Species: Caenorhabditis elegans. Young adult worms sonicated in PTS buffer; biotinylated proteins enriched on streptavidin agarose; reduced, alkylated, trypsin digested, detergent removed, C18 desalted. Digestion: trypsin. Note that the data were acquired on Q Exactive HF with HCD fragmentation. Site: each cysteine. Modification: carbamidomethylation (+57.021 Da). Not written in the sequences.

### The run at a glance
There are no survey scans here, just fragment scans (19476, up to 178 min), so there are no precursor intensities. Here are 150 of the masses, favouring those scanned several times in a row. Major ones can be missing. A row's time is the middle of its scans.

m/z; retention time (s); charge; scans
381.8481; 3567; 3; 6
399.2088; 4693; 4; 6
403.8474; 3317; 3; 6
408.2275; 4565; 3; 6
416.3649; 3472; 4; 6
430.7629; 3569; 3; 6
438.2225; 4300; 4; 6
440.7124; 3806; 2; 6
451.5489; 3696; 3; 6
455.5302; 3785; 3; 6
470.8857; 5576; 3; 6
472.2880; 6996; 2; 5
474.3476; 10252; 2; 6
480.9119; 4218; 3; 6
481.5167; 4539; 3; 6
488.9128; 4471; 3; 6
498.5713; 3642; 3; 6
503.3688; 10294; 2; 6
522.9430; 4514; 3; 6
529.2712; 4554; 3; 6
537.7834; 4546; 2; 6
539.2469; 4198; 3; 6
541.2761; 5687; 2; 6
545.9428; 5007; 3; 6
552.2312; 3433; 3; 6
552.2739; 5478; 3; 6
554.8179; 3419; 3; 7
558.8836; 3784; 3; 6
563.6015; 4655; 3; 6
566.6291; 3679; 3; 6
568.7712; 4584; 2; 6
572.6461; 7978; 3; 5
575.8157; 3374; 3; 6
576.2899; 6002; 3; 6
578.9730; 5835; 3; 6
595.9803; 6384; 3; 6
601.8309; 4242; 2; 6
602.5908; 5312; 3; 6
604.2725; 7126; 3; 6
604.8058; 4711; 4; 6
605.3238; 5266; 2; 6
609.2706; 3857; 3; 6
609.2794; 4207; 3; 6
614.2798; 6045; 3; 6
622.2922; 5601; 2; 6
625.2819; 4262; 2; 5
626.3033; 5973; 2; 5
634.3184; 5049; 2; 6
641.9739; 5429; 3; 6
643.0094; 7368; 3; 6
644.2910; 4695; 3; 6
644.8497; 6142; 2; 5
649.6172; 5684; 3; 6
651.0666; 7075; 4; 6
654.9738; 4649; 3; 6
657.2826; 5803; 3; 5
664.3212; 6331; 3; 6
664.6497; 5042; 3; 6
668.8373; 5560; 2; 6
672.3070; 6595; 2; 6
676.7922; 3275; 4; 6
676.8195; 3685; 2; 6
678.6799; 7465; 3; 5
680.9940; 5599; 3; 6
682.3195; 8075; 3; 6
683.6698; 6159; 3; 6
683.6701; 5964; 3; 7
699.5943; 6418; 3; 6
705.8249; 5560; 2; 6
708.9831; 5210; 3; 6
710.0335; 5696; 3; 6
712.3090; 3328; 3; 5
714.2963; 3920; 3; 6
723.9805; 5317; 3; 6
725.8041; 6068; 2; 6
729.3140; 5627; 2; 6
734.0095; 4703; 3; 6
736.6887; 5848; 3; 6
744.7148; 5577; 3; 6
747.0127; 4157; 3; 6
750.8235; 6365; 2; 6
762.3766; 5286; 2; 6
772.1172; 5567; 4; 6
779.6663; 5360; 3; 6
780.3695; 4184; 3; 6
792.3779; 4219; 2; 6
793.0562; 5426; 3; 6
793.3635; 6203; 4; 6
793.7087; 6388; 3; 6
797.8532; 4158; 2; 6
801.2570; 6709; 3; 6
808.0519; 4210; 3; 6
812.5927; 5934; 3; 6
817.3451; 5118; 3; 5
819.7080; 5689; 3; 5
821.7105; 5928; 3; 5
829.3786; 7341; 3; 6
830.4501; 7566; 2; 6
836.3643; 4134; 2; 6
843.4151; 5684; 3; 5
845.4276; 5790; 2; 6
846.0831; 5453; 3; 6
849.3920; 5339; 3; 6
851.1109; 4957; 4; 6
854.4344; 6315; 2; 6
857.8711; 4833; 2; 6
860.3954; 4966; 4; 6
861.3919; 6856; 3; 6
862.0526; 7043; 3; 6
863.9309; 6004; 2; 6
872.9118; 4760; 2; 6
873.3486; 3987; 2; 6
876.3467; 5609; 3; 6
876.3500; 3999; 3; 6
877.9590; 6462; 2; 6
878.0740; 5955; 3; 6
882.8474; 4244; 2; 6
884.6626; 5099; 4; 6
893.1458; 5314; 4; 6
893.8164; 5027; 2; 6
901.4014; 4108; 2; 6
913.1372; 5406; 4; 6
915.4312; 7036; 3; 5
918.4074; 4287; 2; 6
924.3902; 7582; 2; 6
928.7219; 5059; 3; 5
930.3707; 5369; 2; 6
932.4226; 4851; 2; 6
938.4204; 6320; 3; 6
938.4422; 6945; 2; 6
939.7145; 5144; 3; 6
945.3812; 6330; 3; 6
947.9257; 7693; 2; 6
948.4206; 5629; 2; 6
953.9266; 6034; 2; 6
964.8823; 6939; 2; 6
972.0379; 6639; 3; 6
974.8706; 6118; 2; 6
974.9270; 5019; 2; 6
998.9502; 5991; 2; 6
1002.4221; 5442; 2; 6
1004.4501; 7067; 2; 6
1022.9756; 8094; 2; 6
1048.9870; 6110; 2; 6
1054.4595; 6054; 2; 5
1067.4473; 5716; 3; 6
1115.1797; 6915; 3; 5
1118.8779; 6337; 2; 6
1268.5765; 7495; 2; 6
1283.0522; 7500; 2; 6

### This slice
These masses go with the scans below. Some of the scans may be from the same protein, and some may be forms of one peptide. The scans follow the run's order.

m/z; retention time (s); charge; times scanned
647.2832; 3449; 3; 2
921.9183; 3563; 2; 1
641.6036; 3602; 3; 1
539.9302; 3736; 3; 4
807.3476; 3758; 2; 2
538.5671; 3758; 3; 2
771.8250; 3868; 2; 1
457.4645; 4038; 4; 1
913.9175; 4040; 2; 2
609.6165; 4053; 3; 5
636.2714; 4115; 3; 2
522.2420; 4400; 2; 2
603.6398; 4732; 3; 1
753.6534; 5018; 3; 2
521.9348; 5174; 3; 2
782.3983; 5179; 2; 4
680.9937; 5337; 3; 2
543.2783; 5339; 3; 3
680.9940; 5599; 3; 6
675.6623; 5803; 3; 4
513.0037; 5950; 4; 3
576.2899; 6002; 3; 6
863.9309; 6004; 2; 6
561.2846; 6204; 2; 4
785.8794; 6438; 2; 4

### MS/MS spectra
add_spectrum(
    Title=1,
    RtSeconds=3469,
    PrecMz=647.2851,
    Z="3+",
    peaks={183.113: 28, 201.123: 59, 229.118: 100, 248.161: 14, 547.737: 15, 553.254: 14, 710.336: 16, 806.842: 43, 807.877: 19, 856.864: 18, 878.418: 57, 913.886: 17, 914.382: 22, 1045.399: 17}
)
Fragment annotation: 201.12 is a2+, 229.12 is b2+, 248.16 is y2+, 710.34 is y7+, 806.84 is y15++, 878.42 is y9+, 913.89 is y17++, 914.38 is y17++ iso1, 1045.40 is y10+
Hits:
* IDVSSQQHS[+79.9663]PASNSSSTK | 75%
* IDVSS[+79.9663]QQHSPASNSSSTK | 10%
* IDVS[+79.9663]SQQHSPASNSSSTK | 5%
Source protein: Pyridoxal-dependent decarboxylase domain-containing protein 1 (C14H10.3, B1Q254)

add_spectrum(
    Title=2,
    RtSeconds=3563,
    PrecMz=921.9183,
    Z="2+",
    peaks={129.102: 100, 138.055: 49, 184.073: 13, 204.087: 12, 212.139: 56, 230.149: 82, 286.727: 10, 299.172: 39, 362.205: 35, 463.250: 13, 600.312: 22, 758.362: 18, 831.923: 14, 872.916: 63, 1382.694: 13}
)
Fragment annotation: 129.10 is y1-H2O+, 212.14 is b2-H2O+, 230.15 is b2+, 299.17 is b3-H3PO4+, 362.21 is y3+, 463.25 is y4+, 600.31 is y5+, 758.36 is y13-H3PO4++, 872.92 is p-H3PO4++, 1382.69 is y12-CH4SO+
Hits:
* TKS[+79.9663]IETM[+15.9949]NEIHTSQK | 70%
* TKSIET[+79.9663]M[+15.9949]NEIHTSQK | 20%
Source protein: AIP3 domain-containing protein (C14F11.4, B3WFT8)

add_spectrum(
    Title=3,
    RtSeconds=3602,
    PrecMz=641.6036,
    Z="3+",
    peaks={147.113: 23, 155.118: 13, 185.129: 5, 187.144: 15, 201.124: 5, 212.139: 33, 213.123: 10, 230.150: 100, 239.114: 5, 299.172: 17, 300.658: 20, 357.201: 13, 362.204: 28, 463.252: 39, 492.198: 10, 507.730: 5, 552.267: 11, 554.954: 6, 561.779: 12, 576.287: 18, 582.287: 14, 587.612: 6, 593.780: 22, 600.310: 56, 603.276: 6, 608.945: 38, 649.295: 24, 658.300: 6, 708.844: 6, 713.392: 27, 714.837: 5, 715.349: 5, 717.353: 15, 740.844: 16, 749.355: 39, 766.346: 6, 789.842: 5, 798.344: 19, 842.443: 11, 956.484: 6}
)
Fragment annotation: 147.11 is y1+, 212.14 is b2-H2O+, 213.12 is b2-NH3+, 230.15 is b2+, 239.11 is internal HT, 299.17 is b3-H3PO4+, 300.66 is y5++, 357.20 is y6++, 362.20 is y3+, 463.25 is y4+, 492.20 is b8-H3PO4++, 552.27 is y9++, 593.78 is y10-H3PO4++, 600.31 is y5+, 608.95 is p-H3PO4+++, 658.30 is y11-H3PO4++, 713.39 is y6+, 714.84 is y12-H3PO4++, 798.34 is y13-H3PO4++, 842.44 is y7+, 956.48 is y8+
Hits:
* TKS[+79.9663]IET[+79.9663]M[+15.9949]NEIHTSQK | 98%
Source protein: AIP3 domain-containing protein (C14F11.4, B3WFT8)

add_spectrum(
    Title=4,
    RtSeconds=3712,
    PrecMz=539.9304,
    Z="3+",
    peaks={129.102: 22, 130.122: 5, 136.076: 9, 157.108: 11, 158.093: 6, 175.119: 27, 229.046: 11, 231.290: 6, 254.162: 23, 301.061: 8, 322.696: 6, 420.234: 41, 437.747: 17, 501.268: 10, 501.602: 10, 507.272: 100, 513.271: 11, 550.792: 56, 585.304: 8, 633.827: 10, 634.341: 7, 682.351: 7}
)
Fragment annotation: 157.11 is y1-H2O+, 158.09 is y1-NH3+, 175.12 is y1+, 254.16 is b2+, 322.70 is y5++, 420.23 is b4-H3PO4+, 437.75 is y7++, 507.27 is p-H3PO4+++, 550.79 is y9++, 585.30 is y10-H3PO4++, 633.83 is y11-H3PO4++, 682.35 is y12-H3PO4++
Hits:
* RPPS[+79.9663]PETEREIAR | 99%
Source protein: MAD (Yeast Mitosis arrest DeFicient) related (mdf-1, G5EFM0)

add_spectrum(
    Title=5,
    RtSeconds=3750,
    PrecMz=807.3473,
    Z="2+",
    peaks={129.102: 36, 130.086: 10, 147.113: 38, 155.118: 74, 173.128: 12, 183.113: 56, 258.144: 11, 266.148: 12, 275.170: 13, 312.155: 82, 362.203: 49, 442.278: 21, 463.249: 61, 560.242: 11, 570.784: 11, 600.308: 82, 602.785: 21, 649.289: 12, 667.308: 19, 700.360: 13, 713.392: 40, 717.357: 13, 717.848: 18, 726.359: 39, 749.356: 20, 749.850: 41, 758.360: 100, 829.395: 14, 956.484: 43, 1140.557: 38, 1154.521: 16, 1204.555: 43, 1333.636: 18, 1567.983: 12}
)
Relative to scan 3, this peptide measures about 309.11 Da lighter. The peaks in common include that scan's y1+, y3+, y4+, y5+, y6+ and y8+.
Fragment annotation: 129.10 is y1-H2O+, 130.09 is y1-NH3+, 147.11 is y1+, 183.11 is b2-H3PO4+, 258.14 is y2-NH3+, 275.17 is y2+, 312.16 is b3-H3PO4+, 362.20 is y3+, 463.25 is y4+, 560.24 is b5-H3PO4+, 570.78 is y10-CH4SO++, 600.31 is y5+, 602.79 is y10++, 667.31 is y11++, 713.39 is y6+, 758.36 is p-H3PO4++, 956.48 is y8+, 1140.56 is y10-CH4SO+, 1154.52 is b10-H3PO4+, 1204.56 is y10+
Hits:
* S[+79.9663]IETM[+15.9949]NEIHTSQK | 99%
Source protein: AIP3 domain-containing protein (C14F11.4, B3WFT8)

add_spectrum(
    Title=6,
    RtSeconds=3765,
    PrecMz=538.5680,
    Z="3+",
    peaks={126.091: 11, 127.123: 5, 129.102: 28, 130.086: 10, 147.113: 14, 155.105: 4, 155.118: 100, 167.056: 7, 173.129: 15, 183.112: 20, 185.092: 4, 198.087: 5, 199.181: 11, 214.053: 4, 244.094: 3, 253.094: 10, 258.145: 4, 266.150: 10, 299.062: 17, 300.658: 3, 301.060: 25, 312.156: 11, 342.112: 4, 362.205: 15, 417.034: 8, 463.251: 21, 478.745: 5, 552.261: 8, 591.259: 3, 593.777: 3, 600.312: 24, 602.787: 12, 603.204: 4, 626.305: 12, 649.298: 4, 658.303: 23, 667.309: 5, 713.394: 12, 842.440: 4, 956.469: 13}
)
Same neutral mass as scan 5, in a different charge state and at about the same time. Shared peaks include that scan's y1+, y3+, y4+, y5+, y6+, y10++ and y11++.
Fragment annotation: 129.10 is y1-H2O+, 130.09 is y1-NH3+, 147.11 is y1+, 183.11 is b2-H3PO4+, 244.09 is internal NE, 253.09 is a2+, 258.15 is y2-NH3+, 300.66 is y5++, 312.16 is b3-H3PO4+, 362.21 is y3+, 463.25 is y4+, 478.75 is y8++, 552.26 is y9++, 593.78 is y10-H2O++, 600.31 is y5+, 602.79 is y10++, 658.30 is y11-H2O++, 667.31 is y11++, 713.39 is y6+, 842.44 is y7+
Hits:
* S[+79.9663]IETM[+15.9949]NEIHTSQK | 99%
Source protein: AIP3 domain-containing protein (C14F11.4, B3WFT8)

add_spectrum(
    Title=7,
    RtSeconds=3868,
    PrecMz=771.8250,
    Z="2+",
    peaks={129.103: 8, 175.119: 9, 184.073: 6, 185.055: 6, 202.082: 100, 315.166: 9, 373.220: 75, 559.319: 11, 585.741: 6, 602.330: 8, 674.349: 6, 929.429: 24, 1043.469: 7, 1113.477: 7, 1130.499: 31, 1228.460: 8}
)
Fragment annotation: 175.12 is y1+, 184.07 is b2-H2O+, 185.06 is b2-NH3+, 202.08 is b2+, 315.17 is b3+, 373.22 is y3+, 559.32 is y5+, 674.35 is y6+, 929.43 is y9-H3PO4+, 1043.47 is y10-H3PO4+, 1130.50 is y11-H3PO4+
Hits:
* SNISNAS[+79.9663]DDSVPTR | 99%
Source protein: Rho-GAP domain-containing protein (rga-9, U4PAK0)

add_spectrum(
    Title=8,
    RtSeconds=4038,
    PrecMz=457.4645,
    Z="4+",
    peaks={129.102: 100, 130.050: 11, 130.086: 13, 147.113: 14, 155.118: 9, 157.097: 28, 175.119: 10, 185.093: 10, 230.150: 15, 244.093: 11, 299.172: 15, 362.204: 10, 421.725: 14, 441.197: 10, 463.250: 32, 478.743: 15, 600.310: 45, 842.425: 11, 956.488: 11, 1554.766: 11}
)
Compared with scan 3, the neutral mass is about 95.96 Da lighter. Shared peaks include scan 3's b2+, y1+, y3+, y4+, y5+ and y8+.
Fragment annotation: 129.10 is y1-H2O+, 130.09 is y1-NH3+, 147.11 is y1+, 230.15 is b2+, 244.09 is internal NE, 299.17 is b3-H3PO4+, 362.20 is y3+, 421.73 is y7++, 463.25 is y4+, 478.74 is y8++, 600.31 is y5+, 956.49 is y8+
Hits:
* TKS[+79.9663]IETMNEIHTSQK | 80%
* TKSIET[+79.9663]MNEIHTSQK | 15%
Source protein: AIP3 domain-containing protein (C14F11.4, B3WFT8)

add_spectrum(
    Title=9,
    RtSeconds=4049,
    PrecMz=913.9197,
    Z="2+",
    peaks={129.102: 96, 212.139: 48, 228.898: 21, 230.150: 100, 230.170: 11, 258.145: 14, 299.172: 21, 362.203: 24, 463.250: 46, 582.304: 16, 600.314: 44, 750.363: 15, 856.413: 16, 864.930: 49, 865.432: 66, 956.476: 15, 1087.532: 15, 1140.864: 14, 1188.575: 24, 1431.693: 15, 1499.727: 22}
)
Compared with scan 3, the neutral mass is about 95.96 Da lighter. Recurring here: that scan's b2+, y3+, y4+, y5+ and y8+.
Fragment annotation: 129.10 is y1-H2O+, 212.14 is b2-H2O+, 230.15 is b2+, 258.15 is y2-NH3+, 299.17 is b3-H3PO4+, 362.20 is y3+, 463.25 is y4+, 582.30 is y5-H2O+, 600.31 is y5+, 750.36 is y13-H3PO4++, 864.93 is p-H3PO4++, 865.43 is p-H3PO4++ iso1, 956.48 is y8+, 1087.53 is y9+, 1188.58 is y10+, 1499.73 is y13-H3PO4+
Hits:
* TKS[+79.9663]IETMNEIHTSQK | 98%
Source protein: AIP3 domain-containing protein (C14F11.4, B3WFT8)

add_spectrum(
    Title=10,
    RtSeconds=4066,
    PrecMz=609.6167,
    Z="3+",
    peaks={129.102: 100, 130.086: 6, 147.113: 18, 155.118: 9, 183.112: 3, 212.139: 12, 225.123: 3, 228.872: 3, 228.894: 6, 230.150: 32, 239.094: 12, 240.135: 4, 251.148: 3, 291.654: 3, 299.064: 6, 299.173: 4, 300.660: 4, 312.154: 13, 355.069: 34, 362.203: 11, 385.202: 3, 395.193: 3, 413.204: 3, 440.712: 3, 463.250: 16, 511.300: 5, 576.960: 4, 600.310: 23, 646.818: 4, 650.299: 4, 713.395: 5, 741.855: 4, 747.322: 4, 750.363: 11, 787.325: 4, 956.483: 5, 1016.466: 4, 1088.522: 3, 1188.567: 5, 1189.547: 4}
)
The same neutral mass as scan 9, at another charge and at about the same time. Shared peaks include that scan's b2+, y3+, y4+, y5+, y8+ and y10+.
Fragment annotation: 129.10 is y1-H2O+, 130.09 is y1-NH3+, 147.11 is y1+, 212.14 is b2-H2O+, 230.15 is b2+, 251.15 is internal IH, 291.65 is y5-H2O++, 299.17 is b3-H3PO4+, 300.66 is y5++, 362.20 is y3+, 413.20 is y7-NH3++, 463.25 is y4+, 576.96 is p-H3PO4+++, 600.31 is y5+, 650.30 is y11-H2O++, 713.40 is y6+, 750.36 is y13-H3PO4++, 956.48 is y8+, 1016.47 is b9-H3PO4+, 1188.57 is y10+
Hits:
* TKS[+79.9663]IETMNEIHTSQK | 85%
* TKSIET[+79.9663]MNEIHTSQK | 10%
Source protein: AIP3 domain-containing protein (C14F11.4, B3WFT8)

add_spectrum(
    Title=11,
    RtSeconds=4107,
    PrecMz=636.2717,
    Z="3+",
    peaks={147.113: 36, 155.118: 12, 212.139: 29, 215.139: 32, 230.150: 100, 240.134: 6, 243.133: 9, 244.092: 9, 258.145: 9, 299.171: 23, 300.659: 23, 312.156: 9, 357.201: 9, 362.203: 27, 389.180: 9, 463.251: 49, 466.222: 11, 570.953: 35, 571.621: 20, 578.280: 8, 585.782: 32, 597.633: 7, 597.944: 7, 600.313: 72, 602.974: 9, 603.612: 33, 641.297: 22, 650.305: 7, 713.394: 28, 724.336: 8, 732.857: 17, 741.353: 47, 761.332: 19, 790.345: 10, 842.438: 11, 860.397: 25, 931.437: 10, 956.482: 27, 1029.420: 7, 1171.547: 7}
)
Against scan 10, the neutral mass is about 79.97 Da heavier. Shared peaks include scan 10's b2+, y1+, y3+, y4+, y5+, y5++, y6+ and y8+.
Fragment annotation: 147.11 is y1+, 212.14 is b2-H2O+, 215.14 is internal IE-CO, 230.15 is b2+, 243.13 is internal IE, 244.09 is internal NE, 258.15 is y2-NH3+, 299.17 is b3-H3PO4+, 300.66 is y5++, 357.20 is y6++, 362.20 is y3+, 463.25 is y4+, 585.78 is y10-H3PO4++, 600.31 is y5+, 603.61 is p-H3PO4+++, 650.31 is y11-H3PO4++, 713.39 is y6+, 790.35 is y13-H3PO4++, 842.44 is y7+, 956.48 is y8+
Hits:
* TKS[+79.9663]IET[+79.9663]MNEIHTSQK | 95%
Source protein: AIP3 domain-containing protein (C14F11.4, B3WFT8)

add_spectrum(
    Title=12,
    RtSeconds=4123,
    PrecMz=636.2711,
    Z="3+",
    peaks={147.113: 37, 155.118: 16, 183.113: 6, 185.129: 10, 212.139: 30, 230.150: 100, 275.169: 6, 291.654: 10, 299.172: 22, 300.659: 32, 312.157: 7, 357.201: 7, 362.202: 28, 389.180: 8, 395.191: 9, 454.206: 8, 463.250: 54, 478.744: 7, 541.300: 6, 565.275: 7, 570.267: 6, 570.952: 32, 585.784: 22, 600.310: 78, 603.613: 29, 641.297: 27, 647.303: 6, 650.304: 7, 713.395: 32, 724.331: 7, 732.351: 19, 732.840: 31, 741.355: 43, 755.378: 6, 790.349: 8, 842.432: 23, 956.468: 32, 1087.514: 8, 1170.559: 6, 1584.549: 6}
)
Same precursor as scan 11 and at about the same time. Shared peaks include scan 11's y3+, y4+, y5+, y5++, y6+, y6++, y7+ and y8+.
Fragment annotation: 147.11 is y1+, 212.14 is b2-H2O+, 230.15 is b2+, 275.17 is y2+, 291.65 is y5-H2O++, 299.17 is b3-H3PO4+, 300.66 is y5++, 357.20 is y6++, 362.20 is y3+, 454.21 is internal HTSQ, 463.25 is y4+, 478.74 is y8++, 541.30 is b5-H3PO4+, 585.78 is y10-H3PO4++, 600.31 is y5+, 603.61 is p-H3PO4+++, 650.30 is y11-H3PO4++, 713.40 is y6+, 790.35 is y13-H3PO4++, 842.43 is y7+, 956.47 is y8+, 1087.51 is y9+, 1170.56 is y10-H3PO4+
Hits:
* TKS[+79.9663]IET[+79.9663]MNEIHTSQK | 95%
Source protein: AIP3 domain-containing protein (C14F11.4, B3WFT8)

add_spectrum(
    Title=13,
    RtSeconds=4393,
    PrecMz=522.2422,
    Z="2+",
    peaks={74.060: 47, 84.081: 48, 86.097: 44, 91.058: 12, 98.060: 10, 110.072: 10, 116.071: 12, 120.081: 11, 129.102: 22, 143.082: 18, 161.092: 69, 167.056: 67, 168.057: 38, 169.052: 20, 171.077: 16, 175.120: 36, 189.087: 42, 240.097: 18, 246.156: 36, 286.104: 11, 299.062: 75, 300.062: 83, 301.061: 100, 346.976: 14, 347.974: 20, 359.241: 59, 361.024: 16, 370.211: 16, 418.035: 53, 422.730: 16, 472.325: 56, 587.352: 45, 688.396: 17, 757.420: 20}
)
Fragment annotation: 74.06 is a1+, 86.10 is L/I immonium, 161.09 is a2+, 171.08 is b2-H2O+, 175.12 is y1+, 189.09 is b2+, 246.16 is y2+, 359.24 is y3+, 422.73 is y8-H3PO4++, 472.33 is y4+, 587.35 is y5+, 688.40 is y6+, 757.42 is y7-H3PO4+
Hits:
* TSS[+79.9663]TDILAR | 90%
* TS[+79.9663]STDILAR | 5%
Source protein: Sentrin-specific protease (ulp-1, Q09353)

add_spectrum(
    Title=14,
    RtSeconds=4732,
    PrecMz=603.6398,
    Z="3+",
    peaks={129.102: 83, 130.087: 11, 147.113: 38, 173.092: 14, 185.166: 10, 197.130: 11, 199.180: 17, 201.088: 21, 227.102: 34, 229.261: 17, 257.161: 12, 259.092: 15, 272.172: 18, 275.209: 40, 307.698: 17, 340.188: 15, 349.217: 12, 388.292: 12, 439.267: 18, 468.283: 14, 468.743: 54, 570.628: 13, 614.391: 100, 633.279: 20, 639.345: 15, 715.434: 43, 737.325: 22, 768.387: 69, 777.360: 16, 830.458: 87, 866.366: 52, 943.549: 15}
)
Fragment annotation: 129.10 is y1-H2O+, 130.09 is y1-NH3+, 147.11 is y1+, 173.09 is internal AE-CO, 201.09 is internal AE, 227.10 is internal PE, 257.16 is b2+, 259.09 is internal EE, 275.21 is y2+, 307.70 is y5++, 340.19 is internal PEI, 349.22 is y6-H2O++, 388.29 is y3+, 439.27 is b4-H3PO4+, 468.28 is internal PEIK, 614.39 is y5+, 639.35 is b6-H3PO4+, 715.43 is y6+, 737.33 is b6+, 768.39 is b7-H3PO4+, 830.46 is y7+, 866.37 is b7+, 943.55 is y8+
Hits:
* KQS[+79.9663]IAEEIDTPEIKK | 99%
Source protein: Homeobox domain-containing protein (ceh-58, Q17792)

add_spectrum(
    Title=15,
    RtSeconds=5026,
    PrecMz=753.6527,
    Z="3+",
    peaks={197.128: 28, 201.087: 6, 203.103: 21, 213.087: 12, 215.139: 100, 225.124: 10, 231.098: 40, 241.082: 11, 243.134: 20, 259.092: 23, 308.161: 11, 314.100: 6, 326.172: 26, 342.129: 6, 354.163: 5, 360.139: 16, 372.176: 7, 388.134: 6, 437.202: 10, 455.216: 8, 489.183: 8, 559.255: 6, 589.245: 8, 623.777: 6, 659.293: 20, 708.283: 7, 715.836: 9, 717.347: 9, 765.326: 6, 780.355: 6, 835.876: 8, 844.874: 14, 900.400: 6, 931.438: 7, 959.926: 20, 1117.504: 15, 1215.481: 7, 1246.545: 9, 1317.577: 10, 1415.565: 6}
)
Fragment annotation: 201.09 is internal AE, 203.10 is internal TE-CO, 213.09 is internal TE-H2O, 215.14 is a2+, 225.12 is b2-H2O+, 231.10 is internal TE, 241.08 is internal EE-H2O, 243.13 is b2+, 259.09 is internal EE, 326.17 is b3-H2O+, 342.13 is internal TEE-H2O, 354.16 is internal EEL-H2O, 360.14 is internal TEE, 372.18 is internal EEL, 388.13 is internal EEE, 455.22 is b4-H2O+, 489.18 is internal TEEE, 559.26 is y10-H3PO4++, 589.25 is y5-H3PO4+, 623.78 is y11-H3PO4++, 659.29 is y12-H3PO4++, 708.28 is y12++, 715.84 is y13-H3PO4++, 717.35 is y6-H3PO4+, 780.36 is y14-H3PO4++, 844.87 is y15-H3PO4++, 931.44 is y8-H3PO4+, 959.93 is y17-H3PO4++, 1117.50 is y10-H3PO4+, 1215.48 is y10+, 1246.55 is y11-H3PO4+, 1317.58 is y12-H3PO4+, 1415.57 is y12+
Hits:
* EITEEELAEGEDVKKEES[+79.9663]D | 99%
Source protein: FHA domain-containing protein (pmlr-1, P91125)

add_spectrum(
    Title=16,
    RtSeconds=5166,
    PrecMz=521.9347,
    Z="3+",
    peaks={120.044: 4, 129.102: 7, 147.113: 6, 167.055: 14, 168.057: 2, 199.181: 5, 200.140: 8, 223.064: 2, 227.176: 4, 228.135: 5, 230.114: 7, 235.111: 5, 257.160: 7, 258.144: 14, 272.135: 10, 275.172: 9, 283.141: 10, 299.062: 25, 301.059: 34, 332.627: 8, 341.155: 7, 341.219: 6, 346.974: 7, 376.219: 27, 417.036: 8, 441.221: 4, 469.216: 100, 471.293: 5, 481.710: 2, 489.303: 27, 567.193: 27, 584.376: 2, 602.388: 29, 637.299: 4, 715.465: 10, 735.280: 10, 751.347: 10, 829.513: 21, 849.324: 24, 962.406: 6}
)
Fragment annotation: 129.10 is y1-H2O+, 147.11 is y1+, 199.18 is internal IL-CO, 200.14 is internal NI-CO, 227.18 is internal IL, 228.14 is internal NI, 230.11 is internal TQ, 235.11 is b4-H3PO4++, 257.16 is y2-H2O+, 258.14 is y2-NH3+, 272.14 is b2+, 275.17 is y2+, 283.14 is internal PAN, 332.63 is b5++, 341.16 is b3-H3PO4+, 341.22 is internal NIL, 376.22 is y3+, 469.22 is b4-H3PO4+, 471.29 is y4-H2O+, 481.71 is b8++, 489.30 is y4+, 567.19 is b4+, 584.38 is y5-H2O+, 602.39 is y5+, 637.30 is b6-H3PO4+, 715.47 is y6+, 735.28 is b6+, 751.35 is b7-H3PO4+, 829.51 is y7+, 849.32 is b7+, 962.41 is b8+
Hits:
* RDS[+79.9663]QPANILLTQK | 99%
Source protein: AIP3 domain-containing protein (C14F11.4, B3WFT8)

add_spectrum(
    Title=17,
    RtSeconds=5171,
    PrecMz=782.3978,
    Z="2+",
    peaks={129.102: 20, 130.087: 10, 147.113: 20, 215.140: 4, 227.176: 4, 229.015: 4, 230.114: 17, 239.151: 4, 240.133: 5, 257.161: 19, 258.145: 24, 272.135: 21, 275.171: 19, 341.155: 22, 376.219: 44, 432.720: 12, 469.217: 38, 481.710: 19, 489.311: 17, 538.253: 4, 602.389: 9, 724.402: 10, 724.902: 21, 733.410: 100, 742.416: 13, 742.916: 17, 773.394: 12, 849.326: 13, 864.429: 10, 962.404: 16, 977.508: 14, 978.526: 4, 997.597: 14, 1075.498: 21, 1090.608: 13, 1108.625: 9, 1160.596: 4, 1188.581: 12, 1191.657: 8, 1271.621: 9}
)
Same neutral mass as scan 16, at another charge and at about the same time. Shared peaks include scan 16's b7+, b8+, b8++, y1+, y2+, y3+, y4+ and y5+.
Fragment annotation: 129.10 is y1-H2O+, 130.09 is y1-NH3+, 147.11 is y1+, 215.14 is internal LT, 227.18 is internal IL, 230.11 is internal TQ, 257.16 is y2-H2O+, 258.15 is y2-NH3+, 272.14 is b2+, 275.17 is y2+, 341.16 is b3-H3PO4+, 376.22 is y3+, 432.72 is b8-H3PO4++, 469.22 is b4-H3PO4+, 481.71 is b8++, 489.31 is y4+, 538.25 is b9++, 602.39 is y5+, 733.41 is p-H3PO4++, 773.39 is p-H2O++, 849.33 is b7+, 864.43 is b8-H3PO4+, 962.40 is b8+, 977.51 is b9-H3PO4+, 997.60 is y9+, 1075.50 is b9+, 1090.61 is b10-H3PO4+, 1108.63 is y10-NH3+, 1188.58 is b10+, 1191.66 is b11-H3PO4+, 1271.62 is b11-H2O+
Hits:
* RDS[+79.9663]QPANILLTQK | 99%
Source protein: AIP3 domain-containing protein (C14F11.4, B3WFT8)

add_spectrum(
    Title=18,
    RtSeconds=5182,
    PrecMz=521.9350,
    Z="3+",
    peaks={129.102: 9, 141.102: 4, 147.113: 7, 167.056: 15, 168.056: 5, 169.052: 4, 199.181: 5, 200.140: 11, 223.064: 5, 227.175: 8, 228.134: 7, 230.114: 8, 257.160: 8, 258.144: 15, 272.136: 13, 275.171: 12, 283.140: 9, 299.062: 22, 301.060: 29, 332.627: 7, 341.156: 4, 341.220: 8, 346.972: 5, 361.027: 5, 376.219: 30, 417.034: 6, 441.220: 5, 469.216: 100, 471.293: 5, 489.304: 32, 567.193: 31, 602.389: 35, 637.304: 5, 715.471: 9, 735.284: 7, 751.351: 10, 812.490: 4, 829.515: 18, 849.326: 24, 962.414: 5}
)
The same precursor as scan 16 and at about the same time. The peaks in common include scan 16's b8+, y1+, y2+, y3+, y4+, y5+, y6+ and y7+.
Fragment annotation: 129.10 is y1-H2O+, 147.11 is y1+, 199.18 is internal IL-CO, 200.14 is internal NI-CO, 227.18 is internal IL, 228.13 is internal NI, 230.11 is internal TQ, 257.16 is y2-H2O+, 258.14 is y2-NH3+, 272.14 is b2+, 275.17 is y2+, 283.14 is internal PAN, 332.63 is b5++, 341.16 is b3-H3PO4+, 341.22 is internal NIL, 376.22 is y3+, 469.22 is b4-H3PO4+, 471.29 is y4-H2O+, 489.30 is y4+, 567.19 is b4+, 602.39 is y5+, 637.30 is b6-H3PO4+, 715.47 is y6+, 735.28 is b6+, 751.35 is b7-H3PO4+, 812.49 is y7-NH3+, 829.52 is y7+, 849.33 is b7+, 962.41 is b8+
Hits:
* RDS[+79.9663]QPANILLTQK | 99%
Source protein: AIP3 domain-containing protein (C14F11.4, B3WFT8)

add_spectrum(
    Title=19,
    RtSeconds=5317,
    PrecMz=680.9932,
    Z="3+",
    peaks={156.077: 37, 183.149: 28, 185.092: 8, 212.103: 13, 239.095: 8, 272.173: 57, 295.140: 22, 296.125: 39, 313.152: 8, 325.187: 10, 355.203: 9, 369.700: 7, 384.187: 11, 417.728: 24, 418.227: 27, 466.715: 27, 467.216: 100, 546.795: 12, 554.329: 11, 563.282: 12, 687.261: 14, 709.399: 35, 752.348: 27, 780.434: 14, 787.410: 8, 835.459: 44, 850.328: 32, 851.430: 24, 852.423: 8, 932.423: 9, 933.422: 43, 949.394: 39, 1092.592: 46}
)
Fragment annotation: 156.08 is y1+, 295.14 is internal PSQ-H2O, 313.15 is internal PSQ, 325.19 is internal PNI, 355.20 is y6++, 384.19 is internal PSQA, 546.80 is y10++, 554.33 is internal PNITK, 687.26 is b5+, 709.40 is y6+, 752.35 is b6-H3PO4+, 780.43 is y7+, 850.33 is b6+, 949.39 is b7+, 1092.59 is y10+
Hits:
* KLS[+79.9663]M[+15.9949]MYVPSQAPNITKH | 60%
* KLS[+79.9663]MM[+15.9949]YVPSQAPNITKH | 30%
Source protein: Glutamine synthetase (gln-3, Q9U307)

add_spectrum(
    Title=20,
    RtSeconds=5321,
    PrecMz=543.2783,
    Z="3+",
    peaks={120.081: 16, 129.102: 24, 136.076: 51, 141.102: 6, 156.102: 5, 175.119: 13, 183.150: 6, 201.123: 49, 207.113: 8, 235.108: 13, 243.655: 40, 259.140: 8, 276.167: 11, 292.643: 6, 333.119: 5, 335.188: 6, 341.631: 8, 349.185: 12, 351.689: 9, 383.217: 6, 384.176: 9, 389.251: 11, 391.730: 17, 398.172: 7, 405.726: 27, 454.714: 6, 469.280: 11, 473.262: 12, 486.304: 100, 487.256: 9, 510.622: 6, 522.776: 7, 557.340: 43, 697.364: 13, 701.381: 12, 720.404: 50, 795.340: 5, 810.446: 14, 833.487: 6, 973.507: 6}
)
Fragment annotation: 136.08 is Y immonium, 175.12 is y1+, 207.11 is internal YA-CO, 235.11 is internal YA, 243.66 is y4++, 259.14 is y2-NH3+, 276.17 is y2+, 292.64 is b5-H3PO4++, 333.12 is b5-NH3++, 341.63 is b5++, 349.19 is b6-H3PO4++, 389.25 is y3+, 398.17 is b6++, 405.73 is b7-H3PO4++, 454.71 is b7++, 469.28 is y4-NH3+, 486.30 is y4+, 487.26 is b8-H3PO4++, 510.62 is p-H3PO4+++, 522.78 is b9-H3PO4++, 557.34 is y5+, 697.36 is b6-H3PO4+, 701.38 is y12-H3PO4++, 720.40 is y6+, 795.34 is b6+, 810.45 is b7-H3PO4+, 833.49 is y7+, 973.51 is b8-H3PO4+
Hits:
* KDS[+79.9663]RDLLYAPITR | 99%
Source protein: Rho-GAP domain-containing protein (srgp-1, Q19370)

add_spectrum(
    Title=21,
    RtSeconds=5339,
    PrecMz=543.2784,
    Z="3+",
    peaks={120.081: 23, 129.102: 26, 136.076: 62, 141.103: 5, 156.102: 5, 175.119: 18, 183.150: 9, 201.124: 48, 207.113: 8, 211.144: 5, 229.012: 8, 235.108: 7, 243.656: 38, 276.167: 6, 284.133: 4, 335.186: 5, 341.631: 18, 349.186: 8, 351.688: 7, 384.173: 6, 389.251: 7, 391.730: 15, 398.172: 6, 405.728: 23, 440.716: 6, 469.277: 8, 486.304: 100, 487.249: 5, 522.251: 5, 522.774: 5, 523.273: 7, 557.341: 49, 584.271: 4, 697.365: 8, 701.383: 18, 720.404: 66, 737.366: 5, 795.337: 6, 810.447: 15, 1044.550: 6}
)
The same precursor as scan 20 and at about the same time. The peaks in common include scan 20's b6++, y1+, y2+, y3+, y4+, y4++, y5+ and y6+.
Fragment annotation: 136.08 is Y immonium, 175.12 is y1+, 183.15 is internal PI-CO, 207.11 is internal YA-CO, 211.14 is internal PI, 235.11 is internal YA, 243.66 is y4++, 276.17 is y2+, 341.63 is b5++, 349.19 is b6-H3PO4++, 389.25 is y3+, 398.17 is b6++, 405.73 is b7-H3PO4++, 469.28 is y4-NH3+, 486.30 is y4+, 522.77 is b9-H3PO4++, 523.27 is b9-H3PO4++ iso1, 557.34 is y5+, 697.37 is b6-H3PO4+, 701.38 is y12-H3PO4++, 720.40 is y6+, 795.34 is b6+, 810.45 is b7-H3PO4+, 1044.55 is b9-H3PO4+
Hits:
* KDS[+79.9663]RDLLYAPITR | 99%
Source protein: Rho-GAP domain-containing protein (srgp-1, Q19370)

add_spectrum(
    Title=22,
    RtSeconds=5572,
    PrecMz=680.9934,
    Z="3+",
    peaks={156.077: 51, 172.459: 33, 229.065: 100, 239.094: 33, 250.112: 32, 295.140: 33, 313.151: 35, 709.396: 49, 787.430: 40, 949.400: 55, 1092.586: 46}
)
Fragment annotation: 156.08 is y1+, 295.14 is b5-H2O++, 313.15 is internal PSQ, 709.40 is y6+, 949.40 is b7+, 1092.59 is y10+
Hits:
* KLSM[+15.9949]MY[+79.9663]VPSQAPNITKH | 35%
* KLS[+79.9663]MM[+15.9949]YVPSQAPNITKH | 15%
* KLS[+79.9663]M[+15.9949]MYVPSQAPNITKH | 10%
Source protein: Glutamine synthetase (gln-3, Q9U307), if the peptide is right

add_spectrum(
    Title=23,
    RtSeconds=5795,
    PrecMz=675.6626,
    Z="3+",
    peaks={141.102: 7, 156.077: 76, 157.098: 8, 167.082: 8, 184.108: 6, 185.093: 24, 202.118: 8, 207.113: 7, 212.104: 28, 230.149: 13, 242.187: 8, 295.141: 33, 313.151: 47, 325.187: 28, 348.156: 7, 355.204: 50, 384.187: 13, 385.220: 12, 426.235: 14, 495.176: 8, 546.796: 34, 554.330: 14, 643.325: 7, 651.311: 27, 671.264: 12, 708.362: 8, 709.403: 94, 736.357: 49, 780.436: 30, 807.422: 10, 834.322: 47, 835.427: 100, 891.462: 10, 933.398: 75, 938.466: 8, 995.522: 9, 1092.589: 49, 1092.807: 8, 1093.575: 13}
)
Fragment annotation: 156.08 is y1+, 157.10 is internal PS-CO, 167.08 is internal PS-H2O, 184.11 is y3-H2O++, 185.09 is internal PS, 212.10 is internal PN, 230.15 is internal TK, 242.19 is b2+, 295.14 is internal PSQ-H2O, 313.15 is internal PSQ, 325.19 is internal PNI, 355.20 is y6++, 384.19 is internal PSQA, 385.22 is y3+, 426.24 is internal PNIT, 546.80 is y10++, 554.33 is internal PNITK, 671.26 is b5+, 709.40 is y6+, 736.36 is b6-H3PO4+, 780.44 is y7+, 834.32 is b6+, 835.43 is b7-H3PO4+, 891.46 is y8-NH3+, 933.40 is b7+, 995.52 is y9+, 1092.59 is y10+
Hits:
* KLS[+79.9663]MMYVPSQAPNITKH | 98%
Source protein: Glutamine synthetase (gln-3, Q9U307)

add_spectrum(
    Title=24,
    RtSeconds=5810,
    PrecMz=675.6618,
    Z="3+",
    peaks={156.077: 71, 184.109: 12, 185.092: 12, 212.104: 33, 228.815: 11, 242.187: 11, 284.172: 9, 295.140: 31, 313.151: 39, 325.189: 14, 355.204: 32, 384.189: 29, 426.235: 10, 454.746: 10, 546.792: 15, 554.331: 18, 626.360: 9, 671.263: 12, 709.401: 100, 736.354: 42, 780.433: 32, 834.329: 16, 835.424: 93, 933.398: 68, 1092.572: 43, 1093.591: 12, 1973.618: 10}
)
Same precursor as scan 23 and at about the same time. The peaks in common include scan 23's b6+, b7+, y1+, y6+, y6++, y7+, y10+ and y10++.
Fragment annotation: 156.08 is y1+, 184.11 is y3-H2O++, 185.09 is internal PS, 212.10 is internal PN, 242.19 is b2+, 284.17 is y2+, 295.14 is internal PSQ-H2O, 313.15 is internal PSQ, 325.19 is internal PNI, 355.20 is y6++, 384.19 is internal PSQA, 426.24 is internal PNIT, 454.75 is y8++, 546.79 is y10++, 554.33 is internal PNITK, 671.26 is b5+, 709.40 is y6+, 736.35 is b6-H3PO4+, 780.43 is y7+, 834.33 is b6+, 835.42 is b7-H3PO4+, 933.40 is b7+, 1092.57 is y10+
Hits:
* KLS[+79.9663]MMYVPSQAPNITKH | 99%
Source protein: Glutamine synthetase (gln-3, Q9U307)

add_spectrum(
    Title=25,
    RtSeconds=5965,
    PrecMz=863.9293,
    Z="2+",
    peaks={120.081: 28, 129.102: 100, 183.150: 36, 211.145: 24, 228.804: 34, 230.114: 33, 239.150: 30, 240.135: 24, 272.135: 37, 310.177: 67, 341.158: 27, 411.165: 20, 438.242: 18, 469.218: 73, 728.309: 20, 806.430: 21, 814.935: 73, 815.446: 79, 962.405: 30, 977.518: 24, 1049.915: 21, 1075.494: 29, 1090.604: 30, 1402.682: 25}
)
Against scan 18, the neutral mass is about 163.06 Da heavier. Shared peaks include that scan's b2+ and b8+. Shifted by that mass: that scan's y1+ to 310.18 (y2+ here).
Fragment annotation: 230.11 is internal TQ, 272.14 is b2+, 310.18 is y2+, 341.16 is b3-H3PO4+, 469.22 is b4-H3PO4+, 814.94 is p-H3PO4++, 962.41 is b8+, 977.52 is b9-H3PO4+, 1075.49 is b9+, 1090.60 is b10-H3PO4+
Hits:
* RDS[+79.9663]QPANILLTQKY | 99%
Source protein: AIP3 domain-containing protein (C14F11.4, B3WFT8)

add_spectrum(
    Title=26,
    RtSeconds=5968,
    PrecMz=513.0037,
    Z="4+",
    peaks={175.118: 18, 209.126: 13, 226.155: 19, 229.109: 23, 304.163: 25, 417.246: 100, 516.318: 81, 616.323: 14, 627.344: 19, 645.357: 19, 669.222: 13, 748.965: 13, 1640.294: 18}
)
Fragment annotation: 175.12 is y1+, 209.13 is y3++, 226.16 is internal PK, 304.16 is y2+, 417.25 is y3+, 516.32 is y4+, 627.34 is y5-H2O+, 645.36 is y5+
Hits:
* NAS[+79.9663]PKPPRS[+79.9663]PVLEVLER | 90%
Source protein: AIP3 domain-containing protein (C14F11.4, B3WFT8)

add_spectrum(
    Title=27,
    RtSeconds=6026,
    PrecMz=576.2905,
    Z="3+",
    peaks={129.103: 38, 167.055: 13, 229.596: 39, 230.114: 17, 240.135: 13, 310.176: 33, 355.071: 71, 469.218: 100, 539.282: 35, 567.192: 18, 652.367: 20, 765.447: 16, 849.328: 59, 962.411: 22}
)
Compared with scan 18, this peptide measures about 163.07 Da heavier. Shared peaks include that scan's b4+, b7+ and b8+. Moved by the same mass: that scan's y1+ to 310.18 (y2+ here), y3+ to 539.28 (y4+ here), y4+ to 652.37 (y5+ here), y5+ to 765.45 (y6+ here).
Fragment annotation: 230.11 is internal TQ, 310.18 is y2+, 469.22 is b4-H3PO4+, 539.28 is y4+, 567.19 is b4+, 652.37 is y5+, 765.45 is y6+, 849.33 is b7+, 962.41 is b8+
Hits:
* RDS[+79.9663]QPANILLTQKY | 90%
Source protein: AIP3 domain-containing protein (C14F11.4, B3WFT8)

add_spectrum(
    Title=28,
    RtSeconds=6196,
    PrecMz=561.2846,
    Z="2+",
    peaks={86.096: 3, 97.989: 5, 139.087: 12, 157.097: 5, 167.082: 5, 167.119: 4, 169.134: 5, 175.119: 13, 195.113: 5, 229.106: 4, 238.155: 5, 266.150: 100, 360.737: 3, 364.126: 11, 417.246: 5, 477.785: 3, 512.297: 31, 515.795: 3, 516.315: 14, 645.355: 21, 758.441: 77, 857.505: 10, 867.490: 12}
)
Against scan 26, the neutral mass is about 927.43 Da lighter. Recurring here: that scan's y1+, y3+, y4+ and y5+.
Fragment annotation: 86.10 is L/I immonium, 167.08 is b2-H3PO4+, 175.12 is y1+, 266.15 is b3-H3PO4+, 364.13 is b3+, 417.25 is y3+, 477.79 is y8++, 512.30 is p-H3PO4++, 516.32 is y4+, 645.36 is y5+, 758.44 is y6+, 857.51 is y7+
Hits:
* S[+79.9663]PVLEVLER | 99%
Source protein: AIP3 domain-containing protein (C14F11.4, B3WFT8)

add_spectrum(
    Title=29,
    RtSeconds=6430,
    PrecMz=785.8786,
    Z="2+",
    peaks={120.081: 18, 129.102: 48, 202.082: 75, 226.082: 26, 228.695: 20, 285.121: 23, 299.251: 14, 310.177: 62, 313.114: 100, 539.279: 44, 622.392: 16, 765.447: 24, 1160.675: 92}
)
Relative to scan 27, this peptide measures about 156.11 Da lighter. The peaks in common include scan 27's y2+, y4+ and y6+.
Fragment annotation: 310.18 is y2+, 313.11 is b3-H3PO4+, 539.28 is y4+, 622.39 is internal PANILL, 765.45 is y6+, 1160.68 is y10+
Hits:
* DS[+79.9663]QPANILLTQKY | 90%
Source protein: AIP3 domain-containing protein (C14F11.4, B3WFT8)

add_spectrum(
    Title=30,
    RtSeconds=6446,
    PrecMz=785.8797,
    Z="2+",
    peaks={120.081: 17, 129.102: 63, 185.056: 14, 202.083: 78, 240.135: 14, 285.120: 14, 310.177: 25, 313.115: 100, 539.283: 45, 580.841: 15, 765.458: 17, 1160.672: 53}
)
The same precursor as scan 29 and at about the same time. Shared peaks include that scan's y2+, y4+, y6+ and y10+.
Fragment annotation: 185.06 is b2-H3PO4+, 310.18 is y2+, 313.12 is b3-H3PO4+, 539.28 is y4+, 580.84 is y10++, 765.46 is y6+, 1160.67 is y10+
Hits:
* DS[+79.9663]QPANILLTQKY | 90%
Source protein: AIP3 domain-containing protein (C14F11.4, B3WFT8)

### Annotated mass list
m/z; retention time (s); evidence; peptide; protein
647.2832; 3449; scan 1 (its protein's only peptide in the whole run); IDVSSQQHS[+79.9663]PASNSSSTK (site uncertain); C14H10.3 (rests on one peptide)
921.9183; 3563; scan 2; TKS[+79.9663]IETM[+15.9949]NEIHTSQK (site uncertain); C14F11.4
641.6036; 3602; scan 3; TKS[+79.9663]IET[+79.9663]M[+15.9949]NEIHTSQK; C14F11.4
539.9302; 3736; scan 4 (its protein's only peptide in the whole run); RPPS[+79.9663]PETEREIAR; mdf-1 (rests on one peptide)
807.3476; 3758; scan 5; S[+79.9663]IETM[+15.9949]NEIHTSQK; C14F11.4
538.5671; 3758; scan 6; S[+79.9663]IETM[+15.9949]NEIHTSQK; C14F11.4
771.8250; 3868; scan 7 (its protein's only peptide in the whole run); SNISNAS[+79.9663]DDSVPTR; rga-9 (rests on one peptide)
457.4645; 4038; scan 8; TKS[+79.9663]IETMNEIHTSQK (site uncertain); C14F11.4
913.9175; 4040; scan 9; TKS[+79.9663]IETMNEIHTSQK; C14F11.4
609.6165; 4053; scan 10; TKS[+79.9663]IETMNEIHTSQK (site uncertain); C14F11.4
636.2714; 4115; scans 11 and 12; TKS[+79.9663]IET[+79.9663]MNEIHTSQK; C14F11.4
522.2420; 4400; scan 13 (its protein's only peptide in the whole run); TSS[+79.9663]TDILAR (site uncertain); ulp-1 (rests on one peptide)
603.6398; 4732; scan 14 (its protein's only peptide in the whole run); KQS[+79.9663]IAEEIDTPEIKK; ceh-58 (rests on one peptide)
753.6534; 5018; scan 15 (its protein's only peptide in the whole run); EITEEELAEGEDVKKEES[+79.9663]D; pmlr-1 (rests on one peptide)
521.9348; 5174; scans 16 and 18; RDS[+79.9663]QPANILLTQK; C14F11.4
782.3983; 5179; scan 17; RDS[+79.9663]QPANILLTQK; C14F11.4
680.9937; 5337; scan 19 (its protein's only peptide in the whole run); KLS[+79.9663]M[+15.9949]MYVPSQAPNITKH (site uncertain); gln-3 (rests on one peptide)
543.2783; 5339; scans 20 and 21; KDS[+79.9663]RDLLYAPITR; srgp-1
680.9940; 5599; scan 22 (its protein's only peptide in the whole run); KLSM[+15.9949]MY[+79.9663]VPSQAPNITKH (only a guess); gln-3, if the peptide is right (rests on one peptide)
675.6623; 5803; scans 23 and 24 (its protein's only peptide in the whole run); KLS[+79.9663]MMYVPSQAPNITKH; gln-3 (rests on one peptide)
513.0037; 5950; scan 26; NAS[+79.9663]PKPPRS[+79.9663]PVLEVLER; C14F11.4
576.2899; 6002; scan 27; RDS[+79.9663]QPANILLTQKY; C14F11.4
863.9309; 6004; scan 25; RDS[+79.9663]QPANILLTQKY; C14F11.4
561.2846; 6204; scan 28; S[+79.9663]PVLEVLER; C14F11.4
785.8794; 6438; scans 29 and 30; DS[+79.9663]QPANILLTQKY; C14F11.4

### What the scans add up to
- Scans 2, 3, 5, 6, 8, 9, 10, 11, 12, 16, 17, 18, 25, 26, 27, 28, 29 and 30: 7 peptides of AIP3 domain-containing protein (C14F11.4, B3WFT8). These scans cover residues 316-347 and 371-384 of its 384 residues.